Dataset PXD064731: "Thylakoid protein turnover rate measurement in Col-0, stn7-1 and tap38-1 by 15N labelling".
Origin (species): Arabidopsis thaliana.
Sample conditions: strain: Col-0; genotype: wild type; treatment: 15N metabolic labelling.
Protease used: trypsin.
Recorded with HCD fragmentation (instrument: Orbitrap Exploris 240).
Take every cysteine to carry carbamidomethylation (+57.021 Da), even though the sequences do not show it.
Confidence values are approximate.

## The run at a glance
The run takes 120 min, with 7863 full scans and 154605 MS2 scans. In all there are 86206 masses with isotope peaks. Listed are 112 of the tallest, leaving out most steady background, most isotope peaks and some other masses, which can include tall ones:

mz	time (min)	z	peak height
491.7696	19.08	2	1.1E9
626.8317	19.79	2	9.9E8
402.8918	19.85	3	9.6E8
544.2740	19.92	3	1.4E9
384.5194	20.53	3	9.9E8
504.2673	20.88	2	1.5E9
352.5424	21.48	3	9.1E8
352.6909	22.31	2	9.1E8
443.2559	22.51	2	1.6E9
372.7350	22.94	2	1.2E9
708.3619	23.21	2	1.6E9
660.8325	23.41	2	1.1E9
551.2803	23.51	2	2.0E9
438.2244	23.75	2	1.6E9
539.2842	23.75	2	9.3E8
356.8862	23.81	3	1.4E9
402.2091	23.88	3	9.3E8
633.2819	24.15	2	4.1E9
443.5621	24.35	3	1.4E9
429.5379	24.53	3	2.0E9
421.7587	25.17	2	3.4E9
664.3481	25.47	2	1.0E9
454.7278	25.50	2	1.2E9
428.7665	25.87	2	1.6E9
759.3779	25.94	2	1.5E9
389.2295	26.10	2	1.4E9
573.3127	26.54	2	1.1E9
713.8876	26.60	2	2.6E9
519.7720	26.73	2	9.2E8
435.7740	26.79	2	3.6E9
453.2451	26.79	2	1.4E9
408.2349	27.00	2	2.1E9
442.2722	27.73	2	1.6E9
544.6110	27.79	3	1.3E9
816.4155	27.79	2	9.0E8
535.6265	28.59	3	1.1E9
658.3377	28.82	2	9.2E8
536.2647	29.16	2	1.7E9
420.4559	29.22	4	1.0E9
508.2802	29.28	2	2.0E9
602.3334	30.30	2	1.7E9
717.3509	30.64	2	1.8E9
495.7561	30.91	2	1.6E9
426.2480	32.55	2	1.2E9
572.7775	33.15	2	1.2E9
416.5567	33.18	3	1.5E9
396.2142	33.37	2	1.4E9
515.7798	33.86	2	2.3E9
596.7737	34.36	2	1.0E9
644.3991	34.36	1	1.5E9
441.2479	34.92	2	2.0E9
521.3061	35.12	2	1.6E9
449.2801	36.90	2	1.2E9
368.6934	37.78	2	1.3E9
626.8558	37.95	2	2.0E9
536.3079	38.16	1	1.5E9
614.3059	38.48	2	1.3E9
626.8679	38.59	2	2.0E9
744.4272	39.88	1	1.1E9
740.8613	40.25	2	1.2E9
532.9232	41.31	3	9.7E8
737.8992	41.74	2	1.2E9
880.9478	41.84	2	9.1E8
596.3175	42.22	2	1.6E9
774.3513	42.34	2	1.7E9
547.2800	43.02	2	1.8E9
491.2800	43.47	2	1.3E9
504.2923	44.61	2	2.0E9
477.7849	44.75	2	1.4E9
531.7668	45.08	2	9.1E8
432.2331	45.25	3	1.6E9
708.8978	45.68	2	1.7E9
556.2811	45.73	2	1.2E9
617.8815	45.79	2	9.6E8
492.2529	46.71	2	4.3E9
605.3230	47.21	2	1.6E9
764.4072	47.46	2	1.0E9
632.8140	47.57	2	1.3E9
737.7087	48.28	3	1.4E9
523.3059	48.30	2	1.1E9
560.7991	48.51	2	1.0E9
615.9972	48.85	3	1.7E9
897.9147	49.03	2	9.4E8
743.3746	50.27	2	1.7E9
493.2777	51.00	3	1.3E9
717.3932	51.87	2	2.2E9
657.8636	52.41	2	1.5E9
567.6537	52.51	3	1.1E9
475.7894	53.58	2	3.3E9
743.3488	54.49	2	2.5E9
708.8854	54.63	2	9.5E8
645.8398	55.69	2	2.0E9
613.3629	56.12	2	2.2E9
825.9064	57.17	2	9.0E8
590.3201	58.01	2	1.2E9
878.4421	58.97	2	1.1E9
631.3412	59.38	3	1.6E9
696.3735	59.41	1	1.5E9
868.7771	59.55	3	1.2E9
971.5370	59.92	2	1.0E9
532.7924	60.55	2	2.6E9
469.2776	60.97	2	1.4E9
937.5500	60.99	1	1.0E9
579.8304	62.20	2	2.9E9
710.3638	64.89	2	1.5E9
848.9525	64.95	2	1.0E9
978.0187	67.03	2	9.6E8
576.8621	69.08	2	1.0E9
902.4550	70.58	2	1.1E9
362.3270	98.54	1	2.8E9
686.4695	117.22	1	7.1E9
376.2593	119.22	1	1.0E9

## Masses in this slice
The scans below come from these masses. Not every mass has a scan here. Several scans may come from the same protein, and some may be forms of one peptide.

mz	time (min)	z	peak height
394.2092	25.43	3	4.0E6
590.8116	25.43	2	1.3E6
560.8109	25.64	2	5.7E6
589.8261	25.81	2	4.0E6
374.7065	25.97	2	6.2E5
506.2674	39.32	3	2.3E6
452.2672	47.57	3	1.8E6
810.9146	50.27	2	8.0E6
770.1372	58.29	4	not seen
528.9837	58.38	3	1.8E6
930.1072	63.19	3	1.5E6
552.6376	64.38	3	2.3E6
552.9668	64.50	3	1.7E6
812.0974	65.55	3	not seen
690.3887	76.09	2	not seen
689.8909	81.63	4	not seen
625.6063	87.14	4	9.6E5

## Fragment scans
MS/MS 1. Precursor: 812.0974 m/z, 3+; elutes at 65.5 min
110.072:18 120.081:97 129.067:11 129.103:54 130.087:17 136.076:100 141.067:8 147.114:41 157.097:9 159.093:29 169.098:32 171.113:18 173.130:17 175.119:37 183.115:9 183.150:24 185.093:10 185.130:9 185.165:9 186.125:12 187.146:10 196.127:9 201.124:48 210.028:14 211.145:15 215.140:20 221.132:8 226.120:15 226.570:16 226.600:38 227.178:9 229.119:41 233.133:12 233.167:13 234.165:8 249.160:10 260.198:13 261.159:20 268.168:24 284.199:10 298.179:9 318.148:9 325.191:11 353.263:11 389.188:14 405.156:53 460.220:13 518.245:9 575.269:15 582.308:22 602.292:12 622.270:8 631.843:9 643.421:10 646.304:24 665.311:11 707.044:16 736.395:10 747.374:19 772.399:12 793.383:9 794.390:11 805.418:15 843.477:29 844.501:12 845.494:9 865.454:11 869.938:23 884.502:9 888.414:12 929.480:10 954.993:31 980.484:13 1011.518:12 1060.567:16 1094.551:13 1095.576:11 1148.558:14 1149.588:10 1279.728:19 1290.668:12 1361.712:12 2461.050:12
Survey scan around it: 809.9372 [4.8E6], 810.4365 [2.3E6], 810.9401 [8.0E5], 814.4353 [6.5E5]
Rank 1: VESPLGIEGCLPNHSGDVISLLK
Probability: 0.90
Next best: none in contention
Peak identities:
110.072: immonium H
129.103: y1-H2O
130.087: y1-NH3
147.114: y1
187.146: y3²⁺
201.124: a2
229.119: b2
260.198: y2
631.843: y12-NH3²⁺
707.044: y20³⁺
805.418: y15²⁺
844.501: y8
869.938: y16²⁺
954.993: y18²⁺
1011.518: y19²⁺

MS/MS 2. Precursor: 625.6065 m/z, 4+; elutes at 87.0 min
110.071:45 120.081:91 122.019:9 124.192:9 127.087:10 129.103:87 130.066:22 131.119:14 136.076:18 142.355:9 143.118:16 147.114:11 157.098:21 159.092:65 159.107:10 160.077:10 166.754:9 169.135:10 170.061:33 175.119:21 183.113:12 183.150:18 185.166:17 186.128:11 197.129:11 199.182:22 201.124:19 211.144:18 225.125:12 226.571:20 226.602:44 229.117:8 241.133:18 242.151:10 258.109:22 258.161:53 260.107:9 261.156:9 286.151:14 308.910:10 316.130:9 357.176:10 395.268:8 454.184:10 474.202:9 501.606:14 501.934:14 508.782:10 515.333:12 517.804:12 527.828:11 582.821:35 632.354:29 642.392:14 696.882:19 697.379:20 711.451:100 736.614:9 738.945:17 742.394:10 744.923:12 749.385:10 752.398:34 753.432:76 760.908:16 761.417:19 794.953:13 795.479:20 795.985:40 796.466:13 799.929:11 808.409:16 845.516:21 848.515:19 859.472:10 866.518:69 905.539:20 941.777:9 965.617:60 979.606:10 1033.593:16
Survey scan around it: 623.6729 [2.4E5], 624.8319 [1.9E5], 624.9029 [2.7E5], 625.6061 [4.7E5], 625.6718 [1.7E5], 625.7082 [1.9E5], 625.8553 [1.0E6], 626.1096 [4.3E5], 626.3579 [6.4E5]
Rank 1: KPIVWEILQEVMQGHPVLLNR
Probability: 0.99
Next best: none in contention
Peak identities:
110.071: immonium H
159.092: immonium W
175.119: y1
211.144: b4-NH3²⁺
357.176: int. QEV
508.782: y9-NH3²⁺
515.333: y4
582.821: y10²⁺
632.354: y11²⁺
696.882: y12²⁺
697.379: y12²⁺ 13C
711.451: y6
752.398: y13-NH3²⁺
753.432: b6
760.908: y13²⁺
848.515: y7
866.518: b7
905.539: y8
979.606: b8
1033.593: y9

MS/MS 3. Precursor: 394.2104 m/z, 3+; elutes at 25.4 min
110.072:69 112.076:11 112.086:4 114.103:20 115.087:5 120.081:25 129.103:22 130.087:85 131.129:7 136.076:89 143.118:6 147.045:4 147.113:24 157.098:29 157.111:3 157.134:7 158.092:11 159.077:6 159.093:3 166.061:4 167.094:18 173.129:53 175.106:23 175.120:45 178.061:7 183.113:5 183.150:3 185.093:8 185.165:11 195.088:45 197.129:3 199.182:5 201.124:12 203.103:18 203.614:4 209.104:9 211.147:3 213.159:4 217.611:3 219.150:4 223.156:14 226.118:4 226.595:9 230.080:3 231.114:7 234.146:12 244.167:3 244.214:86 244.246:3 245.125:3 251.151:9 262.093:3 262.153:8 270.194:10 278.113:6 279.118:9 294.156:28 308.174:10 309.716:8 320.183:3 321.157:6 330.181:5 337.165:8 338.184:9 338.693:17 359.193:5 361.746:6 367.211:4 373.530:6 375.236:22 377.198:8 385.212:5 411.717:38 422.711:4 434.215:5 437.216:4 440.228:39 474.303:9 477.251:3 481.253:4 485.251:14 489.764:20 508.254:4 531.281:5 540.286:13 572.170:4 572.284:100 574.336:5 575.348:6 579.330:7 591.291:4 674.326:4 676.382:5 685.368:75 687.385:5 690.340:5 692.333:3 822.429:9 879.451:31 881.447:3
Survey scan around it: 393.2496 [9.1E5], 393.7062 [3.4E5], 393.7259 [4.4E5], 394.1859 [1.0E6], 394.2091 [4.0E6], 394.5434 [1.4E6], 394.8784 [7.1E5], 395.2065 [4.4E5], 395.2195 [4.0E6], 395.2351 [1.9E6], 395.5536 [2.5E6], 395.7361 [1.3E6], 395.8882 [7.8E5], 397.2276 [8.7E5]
Rank 1: TTVGHISFYR
Probability: 0.99
Next best: none in contention
Peak identities:
110.072: immonium H
112.086: immonium R-NH3
120.081: immonium F
129.103: int. VG-CO
136.076: immonium Y
157.098: int. VG
158.092: y1-NH3
159.093: y1-NH3 13C
167.094: int. GH-CO
173.129: int. TV-CO
175.106: a2
175.120: y1
183.113: int. TV-H2O
185.093: b2-H2O
195.088: int. GH
201.124: int. TV
203.103: b2
223.156: int. HI-CO
251.151: int. HI
294.156: int. VGH
308.174: int. GHI
321.157: y2-NH3
338.184: y2
359.193: b4
411.717: y6²⁺
440.228: y7²⁺
481.253: y8-NH3²⁺
485.251: y3
489.764: y8²⁺
531.281: y9-H2O²⁺
540.286: y9²⁺
572.284: y4
685.368: y5
822.429: y6
879.451: y7

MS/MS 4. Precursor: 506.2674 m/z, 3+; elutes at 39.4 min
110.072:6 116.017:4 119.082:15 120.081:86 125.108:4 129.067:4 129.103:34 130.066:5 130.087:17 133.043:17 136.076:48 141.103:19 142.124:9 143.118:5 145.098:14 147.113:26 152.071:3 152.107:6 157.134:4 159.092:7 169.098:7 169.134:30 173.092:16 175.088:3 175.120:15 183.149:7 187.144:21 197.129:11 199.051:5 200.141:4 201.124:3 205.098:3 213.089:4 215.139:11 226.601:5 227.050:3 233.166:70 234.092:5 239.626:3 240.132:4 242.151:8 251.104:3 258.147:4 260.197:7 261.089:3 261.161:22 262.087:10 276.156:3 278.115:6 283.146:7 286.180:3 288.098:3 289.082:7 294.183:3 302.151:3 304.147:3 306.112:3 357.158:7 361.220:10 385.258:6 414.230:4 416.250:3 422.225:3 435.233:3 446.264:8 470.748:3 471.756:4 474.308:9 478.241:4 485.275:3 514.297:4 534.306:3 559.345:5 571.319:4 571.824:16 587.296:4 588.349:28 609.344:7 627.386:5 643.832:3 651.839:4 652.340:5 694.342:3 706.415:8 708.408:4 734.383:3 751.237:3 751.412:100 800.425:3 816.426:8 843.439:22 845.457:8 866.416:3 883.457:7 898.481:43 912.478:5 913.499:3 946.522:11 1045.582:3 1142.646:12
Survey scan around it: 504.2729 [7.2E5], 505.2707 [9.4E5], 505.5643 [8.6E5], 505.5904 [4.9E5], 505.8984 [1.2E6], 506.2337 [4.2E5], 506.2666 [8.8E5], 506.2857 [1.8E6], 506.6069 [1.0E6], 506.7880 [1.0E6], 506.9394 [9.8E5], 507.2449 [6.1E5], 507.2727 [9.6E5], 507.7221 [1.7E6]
Rank 1: LTCPVTHVWYLK
Probability: 0.90
Next best: none in contention
Peak identities:
110.072: immonium H
129.103: y1-H2O
130.087: y1-NH3
133.043: immonium C(cam)
136.076: immonium Y
147.113: y1
159.092: immonium W
187.144: a2
197.129: b2-H2O
215.139: b2
260.197: y2
357.158: b3-H2O
514.297: y8-H2O²⁺
534.306: int. PVTHV
571.824: y9²⁺
609.344: y4
651.839: y10²⁺
652.340: y10²⁺ 13C
708.408: y5
845.457: y6
946.522: y7
1045.582: y8
1142.646: y9

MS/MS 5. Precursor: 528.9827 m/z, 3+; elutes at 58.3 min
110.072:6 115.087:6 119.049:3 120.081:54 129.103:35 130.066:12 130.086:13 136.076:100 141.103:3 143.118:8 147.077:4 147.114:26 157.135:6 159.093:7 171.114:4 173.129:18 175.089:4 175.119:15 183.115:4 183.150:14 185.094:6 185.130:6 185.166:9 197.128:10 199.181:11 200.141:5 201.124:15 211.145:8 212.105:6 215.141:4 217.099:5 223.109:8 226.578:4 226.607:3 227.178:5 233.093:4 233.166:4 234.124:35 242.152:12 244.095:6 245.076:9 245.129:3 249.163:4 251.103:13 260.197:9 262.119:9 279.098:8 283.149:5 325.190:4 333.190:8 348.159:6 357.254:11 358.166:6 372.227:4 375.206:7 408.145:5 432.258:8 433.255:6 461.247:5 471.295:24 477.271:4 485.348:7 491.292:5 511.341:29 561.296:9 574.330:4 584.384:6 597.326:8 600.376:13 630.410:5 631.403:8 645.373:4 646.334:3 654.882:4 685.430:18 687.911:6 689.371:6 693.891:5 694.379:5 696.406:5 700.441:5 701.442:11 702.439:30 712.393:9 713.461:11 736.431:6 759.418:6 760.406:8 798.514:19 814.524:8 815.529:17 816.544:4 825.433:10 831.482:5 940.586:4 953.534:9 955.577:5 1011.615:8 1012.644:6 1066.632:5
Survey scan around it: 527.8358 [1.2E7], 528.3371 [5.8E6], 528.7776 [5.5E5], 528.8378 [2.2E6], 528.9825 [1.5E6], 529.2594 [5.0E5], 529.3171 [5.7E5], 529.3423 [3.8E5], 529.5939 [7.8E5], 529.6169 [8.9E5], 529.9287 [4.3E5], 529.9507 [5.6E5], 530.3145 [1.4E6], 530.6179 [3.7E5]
Rank 1: LPSYIANLLDKPLK
Probability: 0.99
Next best: none in contention
Peak identities:
129.103: y1-H2O
130.086: y1-NH3
136.076: immonium Y
147.114: y1
183.150: a2
211.145: b2
260.197: y2
348.159: int. PSY
357.254: y3
461.247: b4
485.348: y4
491.292: y13³⁺
574.330: b5
600.376: y5
645.373: b6
687.911: y12²⁺
713.461: y6
736.431: y13²⁺
759.418: b7
940.586: y8
1011.615: y9

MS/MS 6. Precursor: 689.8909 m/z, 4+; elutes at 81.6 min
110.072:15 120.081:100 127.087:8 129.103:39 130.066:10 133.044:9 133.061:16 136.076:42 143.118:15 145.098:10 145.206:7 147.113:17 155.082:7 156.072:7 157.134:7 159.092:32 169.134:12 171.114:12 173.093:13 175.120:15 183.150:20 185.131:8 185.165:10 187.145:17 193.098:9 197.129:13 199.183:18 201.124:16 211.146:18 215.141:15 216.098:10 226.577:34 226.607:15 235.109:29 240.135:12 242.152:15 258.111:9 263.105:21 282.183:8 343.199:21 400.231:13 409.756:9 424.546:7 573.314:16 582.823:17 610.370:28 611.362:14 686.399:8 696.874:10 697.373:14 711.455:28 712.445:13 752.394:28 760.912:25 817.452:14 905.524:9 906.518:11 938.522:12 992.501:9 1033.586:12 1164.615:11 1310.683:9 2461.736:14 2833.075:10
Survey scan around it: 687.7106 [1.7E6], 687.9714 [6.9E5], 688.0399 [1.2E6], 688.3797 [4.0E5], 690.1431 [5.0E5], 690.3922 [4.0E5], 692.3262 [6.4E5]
Against scan 2, the neutral mass is about 257.14 Da heavier. Shared peaks include scan 2's y1, y6, y8, y9, y10²⁺, y12²⁺ and y13²⁺.
Rank 1: EKKPIVWEILQEVMQGHPVLLNR
Probability: 0.90
Next best: none in contention
Peak identities:
110.072: immonium H
159.092: immonium W
175.120: y1
240.135: b2-H2O
242.152: b4²⁺
582.823: y10²⁺
610.370: b10-NH3²⁺
696.874: y12²⁺
697.373: y12²⁺ 13C
711.455: y6
752.394: y13-NH3²⁺
760.912: y13²⁺
817.452: y14²⁺
905.524: y8
938.522: y16²⁺
1033.586: y9
1164.615: y10

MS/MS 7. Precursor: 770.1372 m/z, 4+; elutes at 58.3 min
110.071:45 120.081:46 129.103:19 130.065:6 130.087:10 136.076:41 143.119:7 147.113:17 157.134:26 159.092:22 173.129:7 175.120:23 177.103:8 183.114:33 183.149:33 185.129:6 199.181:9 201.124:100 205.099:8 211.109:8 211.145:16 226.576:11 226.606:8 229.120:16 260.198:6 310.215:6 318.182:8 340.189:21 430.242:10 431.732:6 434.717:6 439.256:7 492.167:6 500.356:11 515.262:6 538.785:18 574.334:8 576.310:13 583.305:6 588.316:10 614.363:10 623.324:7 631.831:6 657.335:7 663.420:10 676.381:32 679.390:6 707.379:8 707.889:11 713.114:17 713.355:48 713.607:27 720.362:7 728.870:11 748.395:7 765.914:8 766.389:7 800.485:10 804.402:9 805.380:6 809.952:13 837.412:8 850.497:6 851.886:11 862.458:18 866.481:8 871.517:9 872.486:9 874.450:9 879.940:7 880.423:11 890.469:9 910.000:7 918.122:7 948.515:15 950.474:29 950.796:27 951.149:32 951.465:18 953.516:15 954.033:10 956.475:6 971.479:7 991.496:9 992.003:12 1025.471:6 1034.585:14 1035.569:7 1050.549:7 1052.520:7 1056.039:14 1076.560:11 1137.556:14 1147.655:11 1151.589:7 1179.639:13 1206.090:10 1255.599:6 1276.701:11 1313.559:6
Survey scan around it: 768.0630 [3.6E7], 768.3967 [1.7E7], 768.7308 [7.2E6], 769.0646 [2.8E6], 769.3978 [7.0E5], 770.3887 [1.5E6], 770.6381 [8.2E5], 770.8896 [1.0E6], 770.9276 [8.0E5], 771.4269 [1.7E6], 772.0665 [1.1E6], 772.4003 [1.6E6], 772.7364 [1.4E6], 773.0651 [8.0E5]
Rank 1: EVPIEVHYESFGNYHEIYAHYLIVR
Probability: 0.99
Next best: none in contention
Peak identities:
110.071: immonium H
120.081: immonium F
136.076: immonium Y
175.120: y1
201.124: a2
211.109: b2-H2O
229.120: b2
310.215: int. VPI
340.189: int. PIE
439.256: b4
500.356: y4
574.334: y9²⁺
576.310: int. PIEVH
583.305: y14³⁺
663.420: y5
707.379: y11²⁺
800.485: y6
804.402: y19³⁺
837.412: y20³⁺
871.517: y7
874.450: y14²⁺
880.423: y21³⁺
918.122: y22³⁺
950.474: y23³⁺
991.496: y16²⁺
992.003: y16²⁺ 13C
1034.585: y8
1056.039: y17²⁺
1137.556: y18²⁺
1147.655: y9
1206.090: y19²⁺
1255.599: y20²⁺
1276.701: y10

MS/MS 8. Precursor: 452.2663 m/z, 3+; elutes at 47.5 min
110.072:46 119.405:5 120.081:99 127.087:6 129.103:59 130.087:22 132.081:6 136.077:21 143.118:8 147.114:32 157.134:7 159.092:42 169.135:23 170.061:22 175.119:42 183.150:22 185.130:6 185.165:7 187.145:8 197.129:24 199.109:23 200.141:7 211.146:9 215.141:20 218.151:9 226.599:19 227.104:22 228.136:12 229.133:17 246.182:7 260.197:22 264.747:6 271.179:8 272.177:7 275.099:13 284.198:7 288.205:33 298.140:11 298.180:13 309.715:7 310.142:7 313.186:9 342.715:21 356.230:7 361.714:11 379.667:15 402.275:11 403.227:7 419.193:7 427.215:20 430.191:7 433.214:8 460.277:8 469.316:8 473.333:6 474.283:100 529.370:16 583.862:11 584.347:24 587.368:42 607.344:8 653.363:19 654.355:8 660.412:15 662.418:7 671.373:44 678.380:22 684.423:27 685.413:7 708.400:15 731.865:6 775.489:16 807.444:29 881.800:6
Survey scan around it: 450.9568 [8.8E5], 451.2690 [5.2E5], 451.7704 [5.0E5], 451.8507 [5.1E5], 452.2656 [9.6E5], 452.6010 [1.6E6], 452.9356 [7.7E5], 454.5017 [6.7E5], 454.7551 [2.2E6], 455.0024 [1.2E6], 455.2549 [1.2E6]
Rank 1: KINLDSPLWLR
Probability: 0.99
Next best: none in contention
Peak identities:
159.092: immonium W
175.119: y1
229.133: y3-NH3²⁺
271.179: y2-NH3
288.205: y2
342.715: y5²⁺
356.230: b3
469.316: b4
474.283: y3
584.347: b5
587.368: y4
653.363: b6-H2O
654.355: b6-NH3
671.373: b6
684.423: y5

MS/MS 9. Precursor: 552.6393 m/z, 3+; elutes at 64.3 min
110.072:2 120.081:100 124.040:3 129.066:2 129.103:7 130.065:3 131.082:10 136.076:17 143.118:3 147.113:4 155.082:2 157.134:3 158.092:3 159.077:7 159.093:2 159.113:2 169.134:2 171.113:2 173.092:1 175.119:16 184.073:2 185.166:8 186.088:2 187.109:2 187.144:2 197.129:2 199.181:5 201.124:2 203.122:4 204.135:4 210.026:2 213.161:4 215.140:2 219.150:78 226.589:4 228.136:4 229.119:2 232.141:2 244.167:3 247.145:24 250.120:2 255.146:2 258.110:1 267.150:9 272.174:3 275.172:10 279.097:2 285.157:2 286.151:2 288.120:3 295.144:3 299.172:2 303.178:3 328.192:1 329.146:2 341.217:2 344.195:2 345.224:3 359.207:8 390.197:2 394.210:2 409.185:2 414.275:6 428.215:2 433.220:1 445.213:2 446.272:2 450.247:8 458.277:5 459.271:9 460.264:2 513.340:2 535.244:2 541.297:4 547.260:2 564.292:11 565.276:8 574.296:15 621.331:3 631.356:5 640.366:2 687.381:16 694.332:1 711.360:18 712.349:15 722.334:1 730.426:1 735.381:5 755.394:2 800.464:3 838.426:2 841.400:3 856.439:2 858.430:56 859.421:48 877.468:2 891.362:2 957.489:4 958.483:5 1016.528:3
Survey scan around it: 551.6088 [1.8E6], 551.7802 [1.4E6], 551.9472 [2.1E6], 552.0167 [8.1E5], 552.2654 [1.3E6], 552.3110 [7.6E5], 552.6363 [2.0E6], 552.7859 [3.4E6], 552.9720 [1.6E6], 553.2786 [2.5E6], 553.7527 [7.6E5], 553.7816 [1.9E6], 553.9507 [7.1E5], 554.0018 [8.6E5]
Rank 1: LVQEAVDTLLDNGIR
Probability: 0.90
Next best: none in contention
Peak identities:
158.092: y1-NH3
175.119: y1
185.166: a2
213.161: b2
328.192: y3-NH3
341.217: b3
344.195: y6²⁺
345.224: y3
459.271: y4
541.297: b5
574.296: y5
640.366: b6
687.381: y6
755.394: b7
800.464: y7
838.426: b8-H2O
856.439: b8
1016.528: y9

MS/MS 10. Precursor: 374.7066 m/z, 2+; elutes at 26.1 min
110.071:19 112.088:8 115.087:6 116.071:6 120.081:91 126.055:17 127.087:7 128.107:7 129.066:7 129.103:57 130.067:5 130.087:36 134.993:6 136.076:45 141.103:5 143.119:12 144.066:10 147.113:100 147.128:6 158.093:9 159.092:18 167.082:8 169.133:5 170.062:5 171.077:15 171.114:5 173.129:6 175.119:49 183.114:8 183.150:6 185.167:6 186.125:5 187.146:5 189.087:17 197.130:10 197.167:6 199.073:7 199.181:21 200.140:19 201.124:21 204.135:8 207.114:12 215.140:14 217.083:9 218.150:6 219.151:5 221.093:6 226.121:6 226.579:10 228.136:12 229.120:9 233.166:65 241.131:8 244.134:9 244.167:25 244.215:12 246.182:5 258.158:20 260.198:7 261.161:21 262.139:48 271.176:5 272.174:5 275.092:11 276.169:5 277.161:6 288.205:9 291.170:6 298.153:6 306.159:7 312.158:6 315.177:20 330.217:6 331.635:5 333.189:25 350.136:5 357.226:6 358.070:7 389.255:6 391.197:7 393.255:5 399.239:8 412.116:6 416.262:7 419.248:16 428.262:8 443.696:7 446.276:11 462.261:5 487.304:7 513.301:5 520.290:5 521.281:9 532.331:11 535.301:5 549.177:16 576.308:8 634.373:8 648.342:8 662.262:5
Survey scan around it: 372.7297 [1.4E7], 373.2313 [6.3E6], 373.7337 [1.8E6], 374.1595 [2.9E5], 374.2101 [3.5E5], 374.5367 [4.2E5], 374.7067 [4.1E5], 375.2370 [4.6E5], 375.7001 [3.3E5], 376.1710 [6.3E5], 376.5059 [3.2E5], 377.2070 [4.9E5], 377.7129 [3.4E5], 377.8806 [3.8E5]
Rank 1: no reliable match

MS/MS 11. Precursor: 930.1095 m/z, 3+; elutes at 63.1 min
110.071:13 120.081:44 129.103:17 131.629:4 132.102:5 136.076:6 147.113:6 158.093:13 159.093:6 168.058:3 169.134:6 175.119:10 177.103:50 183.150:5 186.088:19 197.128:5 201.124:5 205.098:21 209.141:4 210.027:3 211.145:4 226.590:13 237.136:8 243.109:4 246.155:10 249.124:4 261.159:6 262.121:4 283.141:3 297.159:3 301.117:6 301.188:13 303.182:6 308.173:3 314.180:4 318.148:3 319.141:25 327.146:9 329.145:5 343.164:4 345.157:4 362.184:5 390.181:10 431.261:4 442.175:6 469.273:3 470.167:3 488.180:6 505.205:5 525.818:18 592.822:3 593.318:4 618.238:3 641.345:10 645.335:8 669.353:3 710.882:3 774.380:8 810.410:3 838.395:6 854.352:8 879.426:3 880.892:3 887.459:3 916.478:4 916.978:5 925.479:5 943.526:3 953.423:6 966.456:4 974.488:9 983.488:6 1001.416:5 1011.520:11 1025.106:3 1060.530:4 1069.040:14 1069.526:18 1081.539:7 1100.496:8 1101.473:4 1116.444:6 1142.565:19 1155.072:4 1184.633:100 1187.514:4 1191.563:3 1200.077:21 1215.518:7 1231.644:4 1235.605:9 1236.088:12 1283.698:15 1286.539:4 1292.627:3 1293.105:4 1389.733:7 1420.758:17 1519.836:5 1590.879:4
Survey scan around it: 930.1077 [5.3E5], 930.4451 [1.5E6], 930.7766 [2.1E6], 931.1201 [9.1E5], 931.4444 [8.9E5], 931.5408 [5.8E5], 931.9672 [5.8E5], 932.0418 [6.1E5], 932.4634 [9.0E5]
Rank 1: GFNADFDGDQMAVHVPLSLEAQAEAR
Probability: 0.99
Next best: none in contention
Peak identities:
110.071: immonium H
120.081: immonium F
158.093: y1-NH3
169.134: int. VP-CO
175.119: y1
177.103: a2
183.150: int. PL-CO
186.088: int. NA
197.128: int. VP
201.124: int. LS
205.098: b2
209.141: int. VH-CO
211.145: int. PL
237.136: int. VH
246.155: y2
262.121: int. FN
301.117: int. NAD
308.173: int. AVH
319.141: b3
329.145: int. EAQ
362.184: a4
390.181: b4
488.180: b5-NH3
505.205: b5
592.822: y11²⁺
593.318: y11²⁺ 13C
645.335: y6
710.882: y13²⁺
774.380: y7
887.459: y8
916.478: y17-H2O²⁺
916.978: y17-NH3²⁺
925.479: y17²⁺
974.488: y9
1011.520: y19²⁺
1060.530: y20-NH3²⁺
1069.040: y20²⁺
1142.565: y21²⁺
1184.633: y11
1191.563: y22-NH3²⁺
1200.077: y22²⁺
1235.605: y23²⁺
1283.698: y12
1292.627: y24²⁺
1420.758: y13
1519.836: y14
1590.879: y15

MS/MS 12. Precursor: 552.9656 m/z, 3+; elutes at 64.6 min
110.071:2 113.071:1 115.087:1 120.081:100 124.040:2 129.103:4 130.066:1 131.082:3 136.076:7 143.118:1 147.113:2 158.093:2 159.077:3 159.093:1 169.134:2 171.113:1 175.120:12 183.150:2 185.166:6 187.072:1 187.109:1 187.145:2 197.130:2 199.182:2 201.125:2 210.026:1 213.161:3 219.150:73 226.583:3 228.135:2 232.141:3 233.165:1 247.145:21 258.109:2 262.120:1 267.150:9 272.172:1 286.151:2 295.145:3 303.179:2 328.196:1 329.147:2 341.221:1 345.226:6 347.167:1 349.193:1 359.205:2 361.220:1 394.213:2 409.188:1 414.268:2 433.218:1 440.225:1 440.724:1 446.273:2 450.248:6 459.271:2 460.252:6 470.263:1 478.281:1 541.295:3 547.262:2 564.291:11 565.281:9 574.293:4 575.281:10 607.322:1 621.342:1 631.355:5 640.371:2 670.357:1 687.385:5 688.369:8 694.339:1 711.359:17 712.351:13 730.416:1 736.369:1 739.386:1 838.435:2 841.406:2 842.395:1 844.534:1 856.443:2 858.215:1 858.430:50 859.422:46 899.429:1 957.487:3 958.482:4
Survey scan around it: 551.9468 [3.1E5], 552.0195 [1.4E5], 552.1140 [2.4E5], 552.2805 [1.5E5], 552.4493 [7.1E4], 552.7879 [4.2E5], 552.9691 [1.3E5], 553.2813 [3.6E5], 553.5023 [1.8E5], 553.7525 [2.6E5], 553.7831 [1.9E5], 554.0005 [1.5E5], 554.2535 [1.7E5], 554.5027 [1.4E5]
Against scan 9, the neutral mass is about 0.98 Da heavier. The peaks in common include scan 9's b2, b3, b5, b6, b8, y1 and y3. Shifted by that mass: that scan's y4 to 460.252, y5 to 575.281, y6 to 688.369.
Rank 1: LVQEAVDTLLDN(+0.98)GIR
Probability: 0.90
Next best: none in contention
Peak identities:
158.093: y1-NH3
175.120: y1
185.166: a2
213.161: b2
328.196: y3-NH3
341.221: b3
345.226: y3
460.252: y4
470.263: b4
541.295: b5
575.281: y5
640.371: b6
670.357: y6-H2O
688.369: y6
838.435: b8-H2O
856.443: b8

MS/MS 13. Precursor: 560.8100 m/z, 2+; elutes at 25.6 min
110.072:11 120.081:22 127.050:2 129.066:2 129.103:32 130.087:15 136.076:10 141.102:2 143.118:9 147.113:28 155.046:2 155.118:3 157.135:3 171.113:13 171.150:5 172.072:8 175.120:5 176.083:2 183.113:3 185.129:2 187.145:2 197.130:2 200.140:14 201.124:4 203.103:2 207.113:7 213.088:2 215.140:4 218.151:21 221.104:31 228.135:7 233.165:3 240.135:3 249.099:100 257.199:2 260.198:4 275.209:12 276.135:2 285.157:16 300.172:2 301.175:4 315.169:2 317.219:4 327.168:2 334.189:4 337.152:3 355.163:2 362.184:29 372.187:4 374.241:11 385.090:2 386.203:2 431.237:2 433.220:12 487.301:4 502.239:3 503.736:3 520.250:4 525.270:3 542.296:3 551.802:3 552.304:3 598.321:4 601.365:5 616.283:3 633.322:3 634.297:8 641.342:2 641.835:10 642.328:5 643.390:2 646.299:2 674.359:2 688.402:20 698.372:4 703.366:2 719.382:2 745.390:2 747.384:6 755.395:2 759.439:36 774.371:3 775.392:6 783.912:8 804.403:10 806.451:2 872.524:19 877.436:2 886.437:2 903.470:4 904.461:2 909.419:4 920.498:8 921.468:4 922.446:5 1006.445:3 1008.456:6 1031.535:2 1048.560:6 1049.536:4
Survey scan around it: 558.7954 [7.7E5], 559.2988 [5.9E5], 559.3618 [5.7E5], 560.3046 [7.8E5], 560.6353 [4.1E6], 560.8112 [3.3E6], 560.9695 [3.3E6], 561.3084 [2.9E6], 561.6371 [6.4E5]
Rank 1: (-17.03)-QHLASNIGVAK
Probability: 0.99
Next best: none in contention
Peak identities:
110.072: immonium H
129.103: y1-H2O
130.087: y1-NH3
143.118: int. IG-CO
147.113: y1
157.135: int. LA-CO
171.113: int. IG
185.129: int. LA
200.140: y2-H2O
201.124: y2-NH3
218.151: y2
221.104: a2
228.135: int. NI
249.099: b2
285.157: int. NIG
315.169: int. SNI
317.219: y3
334.189: a3
362.184: b3
372.187: int. SNIG
374.241: y4
386.203: int. LASN
433.220: b4
502.239: b5-H2O
520.250: b5
551.802: p-H2O²⁺
552.304: p-H2O²⁺ 13C
601.365: y6
616.283: b6-H2O
634.297: b6
688.402: y7
719.382: a7
747.384: b7
759.439: y8
804.403: b8
872.524: y9
886.437: b9-NH3
903.470: b9

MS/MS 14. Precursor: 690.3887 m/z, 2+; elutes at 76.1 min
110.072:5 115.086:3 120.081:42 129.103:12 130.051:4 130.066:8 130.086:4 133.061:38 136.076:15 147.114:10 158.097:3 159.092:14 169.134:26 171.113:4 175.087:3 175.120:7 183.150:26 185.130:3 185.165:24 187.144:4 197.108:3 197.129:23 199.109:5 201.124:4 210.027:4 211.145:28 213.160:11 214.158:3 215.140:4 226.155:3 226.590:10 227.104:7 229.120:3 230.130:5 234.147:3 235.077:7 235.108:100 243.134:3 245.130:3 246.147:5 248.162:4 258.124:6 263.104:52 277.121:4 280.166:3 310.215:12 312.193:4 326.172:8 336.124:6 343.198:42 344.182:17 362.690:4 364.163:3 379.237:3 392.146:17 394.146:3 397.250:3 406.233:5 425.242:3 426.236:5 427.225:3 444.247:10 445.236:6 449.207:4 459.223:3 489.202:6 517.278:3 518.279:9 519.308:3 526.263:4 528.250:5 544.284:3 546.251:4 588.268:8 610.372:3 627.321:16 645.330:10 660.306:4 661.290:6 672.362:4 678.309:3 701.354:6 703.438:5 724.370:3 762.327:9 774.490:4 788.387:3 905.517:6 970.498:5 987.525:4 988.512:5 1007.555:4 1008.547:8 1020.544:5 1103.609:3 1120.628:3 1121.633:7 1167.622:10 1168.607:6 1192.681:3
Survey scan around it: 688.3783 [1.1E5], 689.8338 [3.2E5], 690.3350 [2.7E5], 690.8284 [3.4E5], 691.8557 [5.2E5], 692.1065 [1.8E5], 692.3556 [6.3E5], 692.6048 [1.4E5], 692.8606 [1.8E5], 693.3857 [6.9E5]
Rank 1: LVFDMAALITGTK
Probability: 0.99
Next best: none in contention
Peak identities:
120.081: immonium F
129.103: y1-H2O
130.086: y1-NH3
147.114: y1
185.165: a2
213.160: b2
248.162: y2
406.233: y4
703.438: y7
905.517: y9
1020.544: y10
1167.622: y11
Likely interfering peptide: DFEPVLSM(+15.99)TPLN (2+, m/z 689.83): y1 133.061, y2 246.147, b2 263.104, y3 343.198, b3 392.146, y4 444.247, b4 489.202, b5 588.268, b6 701.354, b7 788.387, y9 987.525

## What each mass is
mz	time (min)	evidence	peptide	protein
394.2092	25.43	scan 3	TTVGHISFYR	rpoC1
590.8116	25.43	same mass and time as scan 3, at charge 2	TTVGHISFYR	rpoC1
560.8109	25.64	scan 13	(-17.03)-QHLASNIGVAK	rpoC1
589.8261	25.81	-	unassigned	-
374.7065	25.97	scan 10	unassigned	-
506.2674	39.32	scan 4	LTCPVTHVWYLK	rpoC1
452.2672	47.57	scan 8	KINLDSPLWLR	rpoC1
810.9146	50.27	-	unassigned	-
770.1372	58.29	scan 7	EVPIEVHYESFGNYHEIYAHYLIVR	rpoC1
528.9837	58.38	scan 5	LPSYIANLLDKPLK	rpoC1
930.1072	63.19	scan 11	GFNADFDGDQMAVHVPLSLEAQAEAR	rpoC1
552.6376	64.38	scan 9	LVQEAVDTLLDNGIR	rpoC1
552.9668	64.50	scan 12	LVQEAVDTLLDN(+0.98)GIR	rpoC1
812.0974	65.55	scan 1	VESPLGIEGCLPNHSGDVISLLK	CDKF-1
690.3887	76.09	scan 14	LVFDMAALITGTK	RNA helicase (A0A178US90)
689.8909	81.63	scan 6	EKKPIVWEILQEVMQGHPVLLNR	rpoC1
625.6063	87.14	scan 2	KPIVWEILQEVMQGHPVLLNR	rpoC1

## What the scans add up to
- Scans 2, 3, 4, 5, 6, 7, 8, 9, 11, 12 and 13: 10 peptides of DNA-directed RNA polymerase subunit beta' (rpoC1, P56763). These scans cover residues 109-120, 122-135, 327-341, 417-427, 432-454, 485-510, 595-605, 617-641 and 654-663 of its 680 residues.